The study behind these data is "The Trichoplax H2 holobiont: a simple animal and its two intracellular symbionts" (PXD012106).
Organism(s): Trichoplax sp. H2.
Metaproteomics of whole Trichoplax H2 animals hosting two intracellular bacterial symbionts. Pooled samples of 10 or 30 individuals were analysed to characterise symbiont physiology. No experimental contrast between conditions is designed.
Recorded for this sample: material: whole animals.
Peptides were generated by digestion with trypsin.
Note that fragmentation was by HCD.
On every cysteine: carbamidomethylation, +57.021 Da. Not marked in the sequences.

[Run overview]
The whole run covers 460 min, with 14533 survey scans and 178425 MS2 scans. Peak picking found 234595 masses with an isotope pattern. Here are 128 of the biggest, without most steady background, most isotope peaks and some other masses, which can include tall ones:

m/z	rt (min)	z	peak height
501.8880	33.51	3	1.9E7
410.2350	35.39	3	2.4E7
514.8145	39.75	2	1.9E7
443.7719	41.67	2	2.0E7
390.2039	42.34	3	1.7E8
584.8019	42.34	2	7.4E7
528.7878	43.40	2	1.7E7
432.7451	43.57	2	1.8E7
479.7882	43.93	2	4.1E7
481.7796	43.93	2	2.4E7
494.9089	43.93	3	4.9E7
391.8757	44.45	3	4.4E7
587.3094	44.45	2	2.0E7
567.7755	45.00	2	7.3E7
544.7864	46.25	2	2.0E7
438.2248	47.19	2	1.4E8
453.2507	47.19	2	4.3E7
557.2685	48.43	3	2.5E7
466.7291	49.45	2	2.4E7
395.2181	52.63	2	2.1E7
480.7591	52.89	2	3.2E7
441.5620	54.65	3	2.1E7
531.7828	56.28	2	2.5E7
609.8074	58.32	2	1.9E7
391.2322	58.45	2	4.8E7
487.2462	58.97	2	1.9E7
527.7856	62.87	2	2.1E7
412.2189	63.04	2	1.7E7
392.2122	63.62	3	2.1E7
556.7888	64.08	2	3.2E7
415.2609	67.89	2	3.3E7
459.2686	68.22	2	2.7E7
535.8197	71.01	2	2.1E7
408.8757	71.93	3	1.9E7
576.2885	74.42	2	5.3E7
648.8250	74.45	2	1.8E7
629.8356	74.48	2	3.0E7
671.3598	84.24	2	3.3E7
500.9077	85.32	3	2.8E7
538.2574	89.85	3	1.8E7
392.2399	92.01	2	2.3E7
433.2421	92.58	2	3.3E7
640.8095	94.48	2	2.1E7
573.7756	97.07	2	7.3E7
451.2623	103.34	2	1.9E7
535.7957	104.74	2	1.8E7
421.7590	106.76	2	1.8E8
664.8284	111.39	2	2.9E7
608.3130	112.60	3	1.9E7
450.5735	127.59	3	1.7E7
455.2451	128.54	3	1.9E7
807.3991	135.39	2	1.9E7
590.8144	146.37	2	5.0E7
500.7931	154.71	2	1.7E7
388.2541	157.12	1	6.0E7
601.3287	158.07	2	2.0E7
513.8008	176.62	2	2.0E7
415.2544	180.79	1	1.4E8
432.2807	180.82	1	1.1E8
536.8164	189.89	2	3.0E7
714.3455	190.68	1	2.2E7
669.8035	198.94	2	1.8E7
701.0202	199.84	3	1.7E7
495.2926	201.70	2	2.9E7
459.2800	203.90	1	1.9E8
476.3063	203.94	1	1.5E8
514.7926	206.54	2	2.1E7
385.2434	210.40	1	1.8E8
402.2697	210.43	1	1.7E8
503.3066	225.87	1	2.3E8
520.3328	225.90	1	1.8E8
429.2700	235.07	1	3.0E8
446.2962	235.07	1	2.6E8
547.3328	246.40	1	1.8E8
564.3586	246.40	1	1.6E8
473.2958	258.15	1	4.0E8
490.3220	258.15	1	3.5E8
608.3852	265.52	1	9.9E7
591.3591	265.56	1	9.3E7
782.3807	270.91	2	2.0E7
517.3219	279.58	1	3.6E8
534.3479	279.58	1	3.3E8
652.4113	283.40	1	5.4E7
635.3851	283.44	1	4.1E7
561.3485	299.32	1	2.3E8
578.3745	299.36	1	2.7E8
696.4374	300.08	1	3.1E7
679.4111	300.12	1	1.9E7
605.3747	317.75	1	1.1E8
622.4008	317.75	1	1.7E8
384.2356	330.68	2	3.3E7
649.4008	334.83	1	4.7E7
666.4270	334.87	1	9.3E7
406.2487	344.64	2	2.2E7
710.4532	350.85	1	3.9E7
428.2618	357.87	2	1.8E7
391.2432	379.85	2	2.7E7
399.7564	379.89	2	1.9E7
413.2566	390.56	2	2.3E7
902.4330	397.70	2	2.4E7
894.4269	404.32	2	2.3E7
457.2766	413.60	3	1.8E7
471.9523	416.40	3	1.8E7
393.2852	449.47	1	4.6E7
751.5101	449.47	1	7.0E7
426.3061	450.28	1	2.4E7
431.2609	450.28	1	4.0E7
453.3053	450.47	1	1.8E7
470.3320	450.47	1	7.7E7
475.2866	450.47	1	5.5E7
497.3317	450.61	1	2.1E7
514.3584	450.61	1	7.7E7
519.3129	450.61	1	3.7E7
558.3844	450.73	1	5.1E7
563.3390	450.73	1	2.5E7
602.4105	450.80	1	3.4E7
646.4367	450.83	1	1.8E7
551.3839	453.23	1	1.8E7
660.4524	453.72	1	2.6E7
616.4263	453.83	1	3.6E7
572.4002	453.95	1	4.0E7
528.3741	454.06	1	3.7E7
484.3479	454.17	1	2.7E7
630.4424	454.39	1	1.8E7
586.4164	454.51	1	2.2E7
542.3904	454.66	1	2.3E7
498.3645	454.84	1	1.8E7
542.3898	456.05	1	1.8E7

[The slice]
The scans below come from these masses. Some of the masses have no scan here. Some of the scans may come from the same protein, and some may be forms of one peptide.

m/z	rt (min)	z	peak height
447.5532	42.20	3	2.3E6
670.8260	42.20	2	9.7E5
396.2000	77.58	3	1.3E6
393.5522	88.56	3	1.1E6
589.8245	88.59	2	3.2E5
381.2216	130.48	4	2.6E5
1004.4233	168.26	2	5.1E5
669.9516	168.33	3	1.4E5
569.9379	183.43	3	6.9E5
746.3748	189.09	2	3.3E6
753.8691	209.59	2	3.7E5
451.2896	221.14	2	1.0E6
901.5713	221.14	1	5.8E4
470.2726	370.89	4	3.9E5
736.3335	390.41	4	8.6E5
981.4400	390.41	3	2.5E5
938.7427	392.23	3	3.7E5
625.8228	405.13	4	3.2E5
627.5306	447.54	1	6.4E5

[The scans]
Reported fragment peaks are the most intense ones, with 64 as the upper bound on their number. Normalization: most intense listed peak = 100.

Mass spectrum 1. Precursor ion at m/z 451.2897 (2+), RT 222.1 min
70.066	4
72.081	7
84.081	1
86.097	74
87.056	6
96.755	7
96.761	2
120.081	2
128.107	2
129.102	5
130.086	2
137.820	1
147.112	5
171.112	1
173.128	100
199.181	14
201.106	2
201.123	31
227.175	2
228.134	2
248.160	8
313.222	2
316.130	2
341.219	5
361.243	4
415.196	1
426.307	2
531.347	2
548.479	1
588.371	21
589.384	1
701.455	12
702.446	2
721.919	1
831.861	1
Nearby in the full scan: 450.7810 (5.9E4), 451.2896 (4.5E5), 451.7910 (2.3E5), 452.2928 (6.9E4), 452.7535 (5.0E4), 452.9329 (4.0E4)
Interpretation: SLLGGLLTK - 99%
Source protein: non-specific serine/threonine protein kinase (TRIADDRAFT_51134, B3SCA2, Trichoplax adhaerens)
Fragment ions: imm(K-NH3) 84.081, imm(L/I) 86.097, y1-H2O 129.102, y1-NH3 130.086, y1 147.112, internal LG 171.112, a2 173.128, internal LL-CO 199.181, b2 201.123, internal LL 227.175, internal LGG 228.134, y2 248.160, internal LLGG 341.219, y3 361.243, y5 531.347, y6 588.371, y7 701.455

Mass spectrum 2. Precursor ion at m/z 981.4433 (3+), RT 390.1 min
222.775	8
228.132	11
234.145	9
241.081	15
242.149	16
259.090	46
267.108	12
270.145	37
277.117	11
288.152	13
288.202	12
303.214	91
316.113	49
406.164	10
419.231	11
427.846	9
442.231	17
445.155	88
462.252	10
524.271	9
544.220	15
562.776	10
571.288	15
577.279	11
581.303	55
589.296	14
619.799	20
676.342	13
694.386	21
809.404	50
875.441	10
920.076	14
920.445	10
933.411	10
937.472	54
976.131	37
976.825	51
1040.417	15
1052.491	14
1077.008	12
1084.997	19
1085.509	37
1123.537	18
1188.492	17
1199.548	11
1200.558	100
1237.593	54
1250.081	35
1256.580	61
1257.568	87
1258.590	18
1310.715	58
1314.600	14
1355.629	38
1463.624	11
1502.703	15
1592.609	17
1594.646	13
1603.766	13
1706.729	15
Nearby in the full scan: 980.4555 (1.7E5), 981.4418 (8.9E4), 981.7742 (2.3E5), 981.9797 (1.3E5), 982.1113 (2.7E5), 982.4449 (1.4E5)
Interpretation: DAEEVTEHEFFEEINWQDLYDRK - 99%
Source protein: non-specific serine/threonine protein kinase (TRIADDRAFT_51134, B3SCA2, Trichoplax adhaerens)
Fragment ions: y2 303.214, b3 316.113, b4 445.155, b5 544.220, y4 581.303, y5 694.386, y6 809.404, y7-NH3 920.445, y7 937.472, b9 1040.417, y16^2+ 1084.997, y8 1123.537, y9 1237.593, b13 1592.609

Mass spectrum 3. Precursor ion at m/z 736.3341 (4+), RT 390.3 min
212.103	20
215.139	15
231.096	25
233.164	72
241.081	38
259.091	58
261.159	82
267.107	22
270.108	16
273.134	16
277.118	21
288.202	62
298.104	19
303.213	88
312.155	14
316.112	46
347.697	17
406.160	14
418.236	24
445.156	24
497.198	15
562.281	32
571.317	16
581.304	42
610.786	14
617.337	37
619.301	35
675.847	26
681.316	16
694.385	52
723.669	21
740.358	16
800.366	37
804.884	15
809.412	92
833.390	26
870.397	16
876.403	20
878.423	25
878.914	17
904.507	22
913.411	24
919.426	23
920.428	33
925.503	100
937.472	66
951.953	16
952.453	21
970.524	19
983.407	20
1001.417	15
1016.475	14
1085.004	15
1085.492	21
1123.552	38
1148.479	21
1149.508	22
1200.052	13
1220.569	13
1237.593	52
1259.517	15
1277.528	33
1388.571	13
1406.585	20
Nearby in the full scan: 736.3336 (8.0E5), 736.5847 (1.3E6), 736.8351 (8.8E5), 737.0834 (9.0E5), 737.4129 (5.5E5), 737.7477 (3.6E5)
The same neutral mass as scan 2, in a different charge state and at about the same time. The peaks in common include that scan's y2, y4, y5, y6, y7, y8, y9 and y16^2+.
Interpretation: DAEEVTEHEFFEEINWQDLYDRK - 99%
Source protein: non-specific serine/threonine protein kinase (TRIADDRAFT_51134, B3SCA2, Trichoplax adhaerens)
Fragment ions: internal TE 231.096, internal EE-H2O 241.081, internal EE 259.091, internal EH 267.107, internal EF 277.118, b3-H2O 298.104, y2 303.213, b3 316.112, y5^2+ 347.697, internal FEE 406.160, y3 418.236, b4 445.156, internal TEHE 497.198, y8^2+ 562.281, y4 581.304, y9-NH3^2+ 610.786, y9^2+ 619.301, y10^2+ 675.847, y5 694.385, y16^3+ 723.669, y11^2+ 740.358, y18^3+ 800.366, y12^2+ 804.884, y6 809.412, y19^3+ 833.390, y20^3+ 876.403, y13^2+ 878.423, y21^3+ 919.426, y7 937.472, y14^2+ 951.953, y14^2+ isotope 952.453, y15^2+ 1016.475, y16^2+ 1085.004, y8 1123.552, y18^2+ 1200.052, y9-NH3 1220.569, y9 1237.593

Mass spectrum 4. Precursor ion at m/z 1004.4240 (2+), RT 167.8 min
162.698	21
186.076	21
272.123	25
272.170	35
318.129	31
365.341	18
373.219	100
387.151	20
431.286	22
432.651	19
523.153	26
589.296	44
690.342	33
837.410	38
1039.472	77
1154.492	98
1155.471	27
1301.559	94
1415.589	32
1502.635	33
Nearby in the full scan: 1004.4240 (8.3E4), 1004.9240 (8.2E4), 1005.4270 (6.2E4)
Interpretation: STTDTSNFDSDFTSETPR - 99%
Source protein: non-specific serine/threonine protein kinase (TRIADDRAFT_51134, B3SCA2, Trichoplax adhaerens)
Fragment ions: b3-H2O 272.123, y2 272.170, internal TTD 318.129, y3 373.219, b4-H2O 387.151, y5 589.296, y6 690.342, y7 837.410, y9 1039.472, y10 1154.492, y11 1301.559, y12 1415.589, y13 1502.635

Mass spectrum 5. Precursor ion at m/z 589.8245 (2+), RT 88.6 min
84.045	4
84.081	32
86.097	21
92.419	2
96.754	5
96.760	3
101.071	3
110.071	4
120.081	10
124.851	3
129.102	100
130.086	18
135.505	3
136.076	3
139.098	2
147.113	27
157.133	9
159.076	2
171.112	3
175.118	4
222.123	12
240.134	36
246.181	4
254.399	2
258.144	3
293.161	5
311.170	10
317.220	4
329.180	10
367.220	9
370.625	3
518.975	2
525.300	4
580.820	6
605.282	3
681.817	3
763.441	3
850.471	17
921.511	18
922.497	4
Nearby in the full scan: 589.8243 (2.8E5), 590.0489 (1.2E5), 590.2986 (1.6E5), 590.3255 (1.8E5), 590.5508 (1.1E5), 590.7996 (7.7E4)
Interpretation: EKASGEIFAVK - 99%
Source protein: non-specific serine/threonine protein kinase (TRIADDRAFT_51134, B3SCA2, Trichoplax adhaerens)
Fragment ions: imm(E-H2O) 84.045, imm(K-NH3) 84.081, imm(L/I) 86.097, imm(F) 120.081, y1-H2O 129.102, y1-NH3 130.086, y1 147.113, internal AS 159.076, internal AV 171.112, b2-H2O 240.134, y2 246.181, b2 258.144, b3-H2O 311.170, y3 317.220, b3 329.180, y10^2+ 525.300, precursor-H2O^2+ 580.820, y7 763.441, y8 850.471, y9 921.511

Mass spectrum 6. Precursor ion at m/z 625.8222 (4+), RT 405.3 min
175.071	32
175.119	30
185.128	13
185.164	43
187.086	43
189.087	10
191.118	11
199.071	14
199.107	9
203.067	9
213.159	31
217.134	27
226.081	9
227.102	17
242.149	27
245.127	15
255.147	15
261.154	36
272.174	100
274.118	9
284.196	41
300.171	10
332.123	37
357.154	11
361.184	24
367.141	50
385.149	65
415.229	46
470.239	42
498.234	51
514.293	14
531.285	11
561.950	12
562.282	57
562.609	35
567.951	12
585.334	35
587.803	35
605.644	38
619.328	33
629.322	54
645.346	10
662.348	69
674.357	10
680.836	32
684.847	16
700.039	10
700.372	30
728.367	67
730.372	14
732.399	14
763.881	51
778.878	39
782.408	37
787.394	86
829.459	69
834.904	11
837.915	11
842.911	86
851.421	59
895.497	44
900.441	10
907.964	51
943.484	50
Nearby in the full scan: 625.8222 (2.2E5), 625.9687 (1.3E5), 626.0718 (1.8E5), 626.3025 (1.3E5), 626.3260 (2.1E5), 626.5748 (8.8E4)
Interpretation: ESWIVAIQNVADKLREEEENK - 99%
Source protein: non-specific serine/threonine protein kinase (TRIADDRAFT_51134, B3SCA2, Trichoplax adhaerens)
Fragment ions: a2 189.087, b2-H2O 199.071, y2 261.154, internal IVA 284.196, b3-H2O 385.149, b4-H2O 498.234, y14^3+ 567.951, y9^2+ 587.803, y15^3+ 605.644, y16^3+ 629.322, y17^3+ 662.348, y11^2+ 680.836, y18^3+ 700.039, y12^2+ 730.372, y13-NH3^2+ 778.878, y13^2+ 787.394, y14-NH3^2+ 842.911, y14^2+ 851.421, y15^2+ 907.964, y16^2+ 943.484

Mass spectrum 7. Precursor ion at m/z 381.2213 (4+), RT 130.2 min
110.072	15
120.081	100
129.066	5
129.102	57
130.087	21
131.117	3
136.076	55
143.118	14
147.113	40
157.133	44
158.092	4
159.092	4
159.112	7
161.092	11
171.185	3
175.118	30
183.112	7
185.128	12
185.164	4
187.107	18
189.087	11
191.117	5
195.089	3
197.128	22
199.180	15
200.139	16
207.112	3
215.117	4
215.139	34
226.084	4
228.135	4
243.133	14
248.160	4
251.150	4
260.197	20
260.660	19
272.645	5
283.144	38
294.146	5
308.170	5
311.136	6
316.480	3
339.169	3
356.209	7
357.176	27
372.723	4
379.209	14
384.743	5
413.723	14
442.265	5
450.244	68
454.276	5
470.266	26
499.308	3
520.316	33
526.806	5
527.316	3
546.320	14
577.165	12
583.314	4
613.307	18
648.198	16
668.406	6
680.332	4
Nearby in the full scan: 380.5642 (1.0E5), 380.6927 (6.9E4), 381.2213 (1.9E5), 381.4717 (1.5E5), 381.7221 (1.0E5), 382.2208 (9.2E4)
Interpretation: LENLLLDKEGHIK - 99%
Source protein: non-specific serine/threonine protein kinase (TRIADDRAFT_51134, B3SCA2, Trichoplax adhaerens)
Fragment ions: imm(H) 110.072, y1-H2O 129.102, y1-NH3 130.087, y1 147.113, a2 215.139, b2 243.133, y2 260.197, internal GHI 308.170, b3-H2O 339.169, y6^2+ 356.209, b3 357.176, y7^2+ 413.723, a4 442.265, y4 454.276, b4 470.266, y9^2+ 526.806, y5 583.314

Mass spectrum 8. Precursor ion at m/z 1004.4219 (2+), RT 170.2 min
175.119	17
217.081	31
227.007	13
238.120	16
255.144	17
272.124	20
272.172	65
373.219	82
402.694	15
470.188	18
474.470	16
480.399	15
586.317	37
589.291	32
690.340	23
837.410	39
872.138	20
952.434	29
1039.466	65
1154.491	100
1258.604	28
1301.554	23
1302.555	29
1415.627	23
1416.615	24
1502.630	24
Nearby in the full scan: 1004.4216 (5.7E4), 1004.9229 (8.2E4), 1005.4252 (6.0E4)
Same precursor as scan 4, but 2 min later. The peaks in common include that scan's y3, y5, y6, y7, y9, y10, y11 and y13.
Interpretation: STTDTSNFDSDFTSETPR - 99%
Source protein: non-specific serine/threonine protein kinase (TRIADDRAFT_51134, B3SCA2, Trichoplax adhaerens)
Fragment ions: y1 175.119, internal TD 217.081, y2-NH3 255.144, b3-H2O 272.124, y2 272.172, y3 373.219, y5 589.291, y6 690.340, y7 837.410, y8 952.434, y9 1039.466, y10 1154.491, y11 1301.554, y11 isotope 1302.555, y13 1502.630

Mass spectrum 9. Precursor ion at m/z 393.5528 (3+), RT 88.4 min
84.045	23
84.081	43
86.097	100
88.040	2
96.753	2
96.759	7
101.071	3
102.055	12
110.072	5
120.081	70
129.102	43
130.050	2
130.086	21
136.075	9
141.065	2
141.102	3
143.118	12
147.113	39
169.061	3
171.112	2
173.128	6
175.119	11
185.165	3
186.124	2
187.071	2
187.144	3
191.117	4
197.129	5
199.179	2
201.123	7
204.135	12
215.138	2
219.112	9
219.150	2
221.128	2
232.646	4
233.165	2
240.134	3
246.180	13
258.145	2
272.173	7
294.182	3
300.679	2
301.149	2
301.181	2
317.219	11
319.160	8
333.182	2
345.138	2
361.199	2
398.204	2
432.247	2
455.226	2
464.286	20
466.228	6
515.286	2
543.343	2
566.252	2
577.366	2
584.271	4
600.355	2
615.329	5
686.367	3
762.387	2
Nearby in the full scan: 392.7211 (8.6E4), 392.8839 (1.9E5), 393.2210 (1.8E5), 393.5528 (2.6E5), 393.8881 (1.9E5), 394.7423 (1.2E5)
The same neutral mass as scan 5, in a different charge state and at about the same time. The peaks in common include scan 5's b2, y1, y2 and y3.
Interpretation: EKASGEIFAVK - 99%
Source protein: non-specific serine/threonine protein kinase (TRIADDRAFT_51134, B3SCA2, Trichoplax adhaerens)
Fragment ions: imm(E-H2O) 84.045, imm(K-NH3) 84.081, imm(L/I) 86.097, a1 102.055, imm(F) 120.081, y1-H2O 129.102, y1-NH3 130.086, internal AV-CO 143.118, y1 147.113, internal GE-H2O 169.061, internal AV 171.112, internal GE 187.071, internal FA-CO 191.117, internal FA 219.112, y4^2+ 232.646, b2-H2O 240.134, y2 246.180, b2 258.145, y3 317.219, internal ASGE 345.138, b4-H2O 398.204, b5-H2O 455.226, y4 464.286, y5 577.366, b6-H2O 584.271

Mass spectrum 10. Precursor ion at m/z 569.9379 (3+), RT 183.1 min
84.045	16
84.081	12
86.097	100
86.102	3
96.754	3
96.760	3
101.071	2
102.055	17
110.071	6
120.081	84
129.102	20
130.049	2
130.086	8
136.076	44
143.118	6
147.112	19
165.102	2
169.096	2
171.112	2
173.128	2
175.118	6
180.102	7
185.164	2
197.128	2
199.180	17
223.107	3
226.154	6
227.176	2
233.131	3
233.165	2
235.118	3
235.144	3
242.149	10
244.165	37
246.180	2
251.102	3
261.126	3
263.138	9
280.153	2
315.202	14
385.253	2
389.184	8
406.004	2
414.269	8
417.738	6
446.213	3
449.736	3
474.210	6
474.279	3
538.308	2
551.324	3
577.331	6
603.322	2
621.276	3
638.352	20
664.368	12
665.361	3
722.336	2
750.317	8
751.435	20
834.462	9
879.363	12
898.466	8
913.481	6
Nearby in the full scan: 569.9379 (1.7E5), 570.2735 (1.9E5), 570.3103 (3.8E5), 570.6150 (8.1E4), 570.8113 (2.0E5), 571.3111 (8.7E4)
Interpretation: EGAPHFEEFSYVAPK - 90%
Source protein: non-specific serine/threonine protein kinase (TRIADDRAFT_51134, B3SCA2, Trichoplax adhaerens)
Fragment ions: imm(E-H2O) 84.045, imm(K-NH3) 84.081, a1 102.055, imm(H) 110.071, imm(F) 120.081, y1-H2O 129.102, y1-NH3 130.086, imm(Y) 136.076, internal VA-CO 143.118, y1 147.112, internal AP 169.096, internal VA 171.112, internal SY-CO 223.107, y2-H2O 226.154, internal PH 235.118, internal YV-CO 235.144, y2 244.165, internal SY 251.102, internal YV 263.138, y3 315.202, y4 414.269, b5-H2O 474.210, y5 577.331, b6-H2O 621.276, y6 664.368, b7-H2O 750.317, b8-H2O 879.363
Looks chimeric with: AGIM[+15.9949]LSGTFVK [z=2] - b3 242.149, y2 246.180, b4 389.184, y6 638.352, y7 751.435, y8 898.466

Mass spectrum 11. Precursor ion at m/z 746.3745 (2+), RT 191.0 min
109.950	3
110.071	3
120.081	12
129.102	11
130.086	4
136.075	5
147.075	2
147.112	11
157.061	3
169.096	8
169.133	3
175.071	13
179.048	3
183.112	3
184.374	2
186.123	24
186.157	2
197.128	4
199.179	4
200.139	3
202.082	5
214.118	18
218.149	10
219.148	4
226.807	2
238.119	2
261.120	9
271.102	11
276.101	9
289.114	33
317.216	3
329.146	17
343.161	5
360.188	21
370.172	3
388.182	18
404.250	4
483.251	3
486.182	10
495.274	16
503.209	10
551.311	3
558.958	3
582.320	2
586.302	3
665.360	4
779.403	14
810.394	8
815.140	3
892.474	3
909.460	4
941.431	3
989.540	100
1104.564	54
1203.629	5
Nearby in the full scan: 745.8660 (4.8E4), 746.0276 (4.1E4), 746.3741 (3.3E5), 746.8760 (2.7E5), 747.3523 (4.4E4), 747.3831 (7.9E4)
Interpretation: SSNVDPLNNFSVAK - 99%
Source protein: non-specific serine/threonine protein kinase (TRIADDRAFT_51134, B3SCA2, Trichoplax adhaerens)
Fragment ions: imm(F) 120.081, y1-H2O 129.102, y1-NH3 130.086, a2 147.075, y1 147.112, b2-H2O 157.061, b2 175.071, internal NV-CO 186.123, y2-H2O 200.139, internal SN 202.082, internal NV 214.118, y2 218.149, a3 261.120, b3-H2O 271.102, b3 289.114, y3 317.216, internal NVD 329.146, a4 360.188, b4-H2O 370.172, b4 388.182, y4 404.250, b5-NH3 486.182, y9^2+ 495.274, b5 503.209, y6 665.360, y7 779.403, b9 941.431, y9 989.540, y10 1104.564, y11 1203.629

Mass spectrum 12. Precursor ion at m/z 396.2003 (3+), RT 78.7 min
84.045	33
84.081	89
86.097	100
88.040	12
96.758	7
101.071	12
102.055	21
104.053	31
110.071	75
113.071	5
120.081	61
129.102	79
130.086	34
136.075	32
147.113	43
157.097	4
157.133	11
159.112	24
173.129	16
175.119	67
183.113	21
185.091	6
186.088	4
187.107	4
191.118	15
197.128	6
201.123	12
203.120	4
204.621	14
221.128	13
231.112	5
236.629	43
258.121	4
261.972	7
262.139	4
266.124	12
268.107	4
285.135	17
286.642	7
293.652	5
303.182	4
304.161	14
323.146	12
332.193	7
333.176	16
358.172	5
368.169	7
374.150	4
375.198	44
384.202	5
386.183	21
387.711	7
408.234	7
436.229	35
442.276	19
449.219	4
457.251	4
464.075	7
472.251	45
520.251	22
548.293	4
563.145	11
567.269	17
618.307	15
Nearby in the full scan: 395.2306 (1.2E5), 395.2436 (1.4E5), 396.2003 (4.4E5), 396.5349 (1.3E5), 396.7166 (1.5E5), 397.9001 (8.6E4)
Interpretation: TFHVETPAER - 98%
Source protein: non-specific serine/threonine protein kinase (TRIADDRAFT_51134, B3SCA2, Trichoplax adhaerens)
Fragment ions: imm(E-H2O) 84.045, imm(E) 102.055, imm(H) 110.071, imm(F) 120.081, y1 175.119, a2 221.128, b2-H2O 231.112, y4^2+ 236.629, y2 304.161, b6^2+ 358.172, b3-H2O 368.169, y3 375.198, internal FHV 384.202, b3 386.183, y4 472.251

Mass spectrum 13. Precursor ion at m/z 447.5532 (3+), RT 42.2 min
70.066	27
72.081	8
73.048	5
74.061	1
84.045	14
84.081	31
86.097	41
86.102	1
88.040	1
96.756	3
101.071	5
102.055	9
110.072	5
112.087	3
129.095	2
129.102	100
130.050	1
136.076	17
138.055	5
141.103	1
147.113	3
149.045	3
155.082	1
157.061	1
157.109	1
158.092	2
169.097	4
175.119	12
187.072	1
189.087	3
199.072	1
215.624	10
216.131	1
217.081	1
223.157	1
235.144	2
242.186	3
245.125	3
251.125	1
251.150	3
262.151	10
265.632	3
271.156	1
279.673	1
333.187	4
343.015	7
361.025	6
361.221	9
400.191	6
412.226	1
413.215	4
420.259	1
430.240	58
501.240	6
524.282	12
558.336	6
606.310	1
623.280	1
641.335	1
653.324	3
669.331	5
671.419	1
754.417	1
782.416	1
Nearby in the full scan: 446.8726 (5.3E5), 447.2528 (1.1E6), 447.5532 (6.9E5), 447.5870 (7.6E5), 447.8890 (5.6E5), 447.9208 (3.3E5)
Interpretation: SKGEQASEYVSR - 99%
Source protein: non-specific serine/threonine protein kinase (TRIADDRAFT_51134, B3SCA2, Trichoplax adhaerens)
Fragment ions: imm(V) 72.081, imm(E-H2O) 84.045, imm(K-NH3) 84.081, imm(Q) 101.071, imm(E) 102.055, imm(R-NH3) 112.087, imm(Y) 136.076, y1-H2O 157.109, y1-NH3 158.092, y1 175.119, b2 216.131, y2-NH3 245.125, y2 262.151, b5^2+ 265.632, y3 361.221, y4 524.282, y5 653.324

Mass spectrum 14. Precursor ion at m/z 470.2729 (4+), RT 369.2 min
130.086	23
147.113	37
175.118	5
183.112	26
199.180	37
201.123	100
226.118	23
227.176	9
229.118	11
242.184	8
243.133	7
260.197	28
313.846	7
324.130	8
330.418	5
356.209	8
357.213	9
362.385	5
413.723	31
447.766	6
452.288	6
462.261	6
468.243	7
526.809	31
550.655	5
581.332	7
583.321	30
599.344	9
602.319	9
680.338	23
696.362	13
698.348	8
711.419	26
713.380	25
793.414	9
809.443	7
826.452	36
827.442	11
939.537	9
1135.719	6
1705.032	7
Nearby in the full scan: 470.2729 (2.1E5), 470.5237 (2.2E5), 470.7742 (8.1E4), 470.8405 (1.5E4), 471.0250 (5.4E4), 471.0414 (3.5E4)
Against scan 7, this peptide measures about 356.21 Da heavier. Shared peaks include that scan's y1, y2, y5, y6^2+, y7^2+ and y9^2+. Moved by the same mass: that scan's b2 to 599.344 (b5 here), b3 to 713.380 (b6 here).
Interpretation: DLKLENLLLDKEGHIK - 99%
Source protein: non-specific serine/threonine protein kinase (TRIADDRAFT_51134, B3SCA2, Trichoplax adhaerens)
Fragment ions: y1-NH3 130.086, y1 147.113, internal LL-CO 199.180, a2 201.123, internal LL 227.176, b2 229.118, y2-H2O 242.184, internal LE 243.133, y2 260.197, y8^3+ 313.846, internal EGH 324.130, y6^2+ 356.209, b3 357.213, y7^2+ 413.723, b4-H2O 452.288, y9^2+ 526.809, y14^3+ 550.655, b5-H2O 581.332, y5 583.321, b5 599.344, b6-NH3 696.362, y6 711.419, b6 713.380, b7-NH3 809.443, b7 826.452, b8 939.537

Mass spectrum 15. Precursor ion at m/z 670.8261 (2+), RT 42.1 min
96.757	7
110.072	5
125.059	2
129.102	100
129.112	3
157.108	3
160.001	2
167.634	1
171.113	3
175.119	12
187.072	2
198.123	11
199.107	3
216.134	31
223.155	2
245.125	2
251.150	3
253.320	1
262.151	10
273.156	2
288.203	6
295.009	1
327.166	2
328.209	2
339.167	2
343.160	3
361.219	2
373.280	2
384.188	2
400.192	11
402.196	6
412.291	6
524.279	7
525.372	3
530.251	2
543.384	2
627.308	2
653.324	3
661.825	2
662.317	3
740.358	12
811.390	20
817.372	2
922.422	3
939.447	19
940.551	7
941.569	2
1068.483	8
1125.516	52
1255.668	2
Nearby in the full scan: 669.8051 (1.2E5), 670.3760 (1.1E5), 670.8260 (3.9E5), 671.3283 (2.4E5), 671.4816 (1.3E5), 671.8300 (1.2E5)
Same neutral mass as scan 13, in a different charge state and at about the same time. The peaks in common include scan 13's b2, y1, y2, y3, y4 and y5.
Interpretation: SKGEQASEYVSR - 99%
Source protein: non-specific serine/threonine protein kinase (TRIADDRAFT_51134, B3SCA2, Trichoplax adhaerens)
Fragment ions: imm(R) 129.112, y1-H2O 157.108, y1 175.119, internal GE 187.072, b2-H2O 198.123, b2-NH3 199.107, b2 216.134, y2-NH3 245.125, y2 262.151, b3 273.156, y3 361.219, b4-H2O 384.188, b4 402.196, y4 524.279, b5 530.251, y11^2+ 627.308, y5 653.324, precursor-H2O^2+ 661.825, precursor-NH3^2+ 662.317, y6 740.358, y7 811.390, b8 817.372, y8-NH3 922.422, y8 939.447, y9 1068.483, y10 1125.516

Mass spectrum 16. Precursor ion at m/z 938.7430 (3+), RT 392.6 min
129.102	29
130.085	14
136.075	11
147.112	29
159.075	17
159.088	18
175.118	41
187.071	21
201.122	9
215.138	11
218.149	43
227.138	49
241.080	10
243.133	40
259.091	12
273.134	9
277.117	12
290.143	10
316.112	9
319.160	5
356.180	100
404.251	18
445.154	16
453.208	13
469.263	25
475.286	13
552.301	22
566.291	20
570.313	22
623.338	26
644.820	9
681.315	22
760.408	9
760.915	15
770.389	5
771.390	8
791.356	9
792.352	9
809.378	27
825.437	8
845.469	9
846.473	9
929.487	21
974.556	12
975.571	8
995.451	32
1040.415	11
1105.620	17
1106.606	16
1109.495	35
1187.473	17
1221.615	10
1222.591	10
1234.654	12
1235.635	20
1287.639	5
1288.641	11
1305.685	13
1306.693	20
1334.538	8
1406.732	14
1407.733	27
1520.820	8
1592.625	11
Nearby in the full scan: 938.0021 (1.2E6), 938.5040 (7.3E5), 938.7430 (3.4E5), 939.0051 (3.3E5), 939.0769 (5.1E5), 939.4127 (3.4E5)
Compared with scan 3, the neutral mass is about 128.10 Da lighter. Shared peaks include that scan's b3 and b4. Shifted by that mass: scan 3's y2 to 175.118 (y1 here), y3 to 290.143 (y2 here), y4 to 453.208 (y3 here), y5 to 566.291 (y4 here), y6 to 681.315 (y5 here).
Interpretation: DAEEVTEHEFFEEINWQDLYDR - 99%
Source protein: non-specific serine/threonine protein kinase (TRIADDRAFT_51134, B3SCA2, Trichoplax adhaerens)
Fragment ions: imm(Y) 136.075, a2 159.075, imm(W) 159.088, y1 175.118, b2 187.071, y2 290.143, b3 316.112, b4 445.154, y3 453.208, y4 566.291, y5 681.315, y6-H2O 791.356, y6-NH3 792.352, y6 809.378, y7 995.451, b9 1040.415, y8 1109.495, b10 1187.473, y9 1222.591, b11 1334.538, b13 1592.625

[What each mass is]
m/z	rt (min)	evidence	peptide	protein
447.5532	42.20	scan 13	SKGEQASEYVSR	non-specific serine/threonine protein kinase (B3SCA2)
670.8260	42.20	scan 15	SKGEQASEYVSR	non-specific serine/threonine protein kinase (B3SCA2)
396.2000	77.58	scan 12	TFHVETPAER	non-specific serine/threonine protein kinase (B3SCA2)
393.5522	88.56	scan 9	EKASGEIFAVK	non-specific serine/threonine protein kinase (B3SCA2)
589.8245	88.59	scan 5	EKASGEIFAVK	non-specific serine/threonine protein kinase (B3SCA2)
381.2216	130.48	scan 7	LENLLLDKEGHIK	non-specific serine/threonine protein kinase (B3SCA2)
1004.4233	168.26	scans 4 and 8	STTDTSNFDSDFTSETPR	non-specific serine/threonine protein kinase (B3SCA2)
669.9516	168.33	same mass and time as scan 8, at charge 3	STTDTSNFDSDFTSETPR	non-specific serine/threonine protein kinase (B3SCA2)
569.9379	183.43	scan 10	EGAPHFEEFSYVAPK	non-specific serine/threonine protein kinase (B3SCA2)
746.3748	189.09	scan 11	SSNVDPLNNFSVAK	non-specific serine/threonine protein kinase (B3SCA2)
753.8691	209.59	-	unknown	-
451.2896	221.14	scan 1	SLLGGLLTK	non-specific serine/threonine protein kinase (B3SCA2)
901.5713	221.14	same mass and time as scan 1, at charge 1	SLLGGLLTK	non-specific serine/threonine protein kinase (B3SCA2)
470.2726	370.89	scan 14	DLKLENLLLDKEGHIK	non-specific serine/threonine protein kinase (B3SCA2)
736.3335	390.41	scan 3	DAEEVTEHEFFEEINWQDLYDRK	non-specific serine/threonine protein kinase (B3SCA2)
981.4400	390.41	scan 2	DAEEVTEHEFFEEINWQDLYDRK	non-specific serine/threonine protein kinase (B3SCA2)
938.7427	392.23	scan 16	DAEEVTEHEFFEEINWQDLYDR	non-specific serine/threonine protein kinase (B3SCA2)
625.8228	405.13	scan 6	ESWIVAIQNVADKLREEEENK	non-specific serine/threonine protein kinase (B3SCA2)
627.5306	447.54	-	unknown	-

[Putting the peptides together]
- Scans 1, 2, 3, 4, 5, 6, 7, 8, 9, 10, 11, 12, 13, 14, 15 and 16: 12 peptides of non-specific serine/threonine protein kinase (TRIADDRAFT_51134, B3SCA2, Trichoplax adhaerens). These scans cover residues 41-54, 82-124, 176-186, 280-295, 384-392, 404-426, 437-454 and 469-483 of its 489 residues.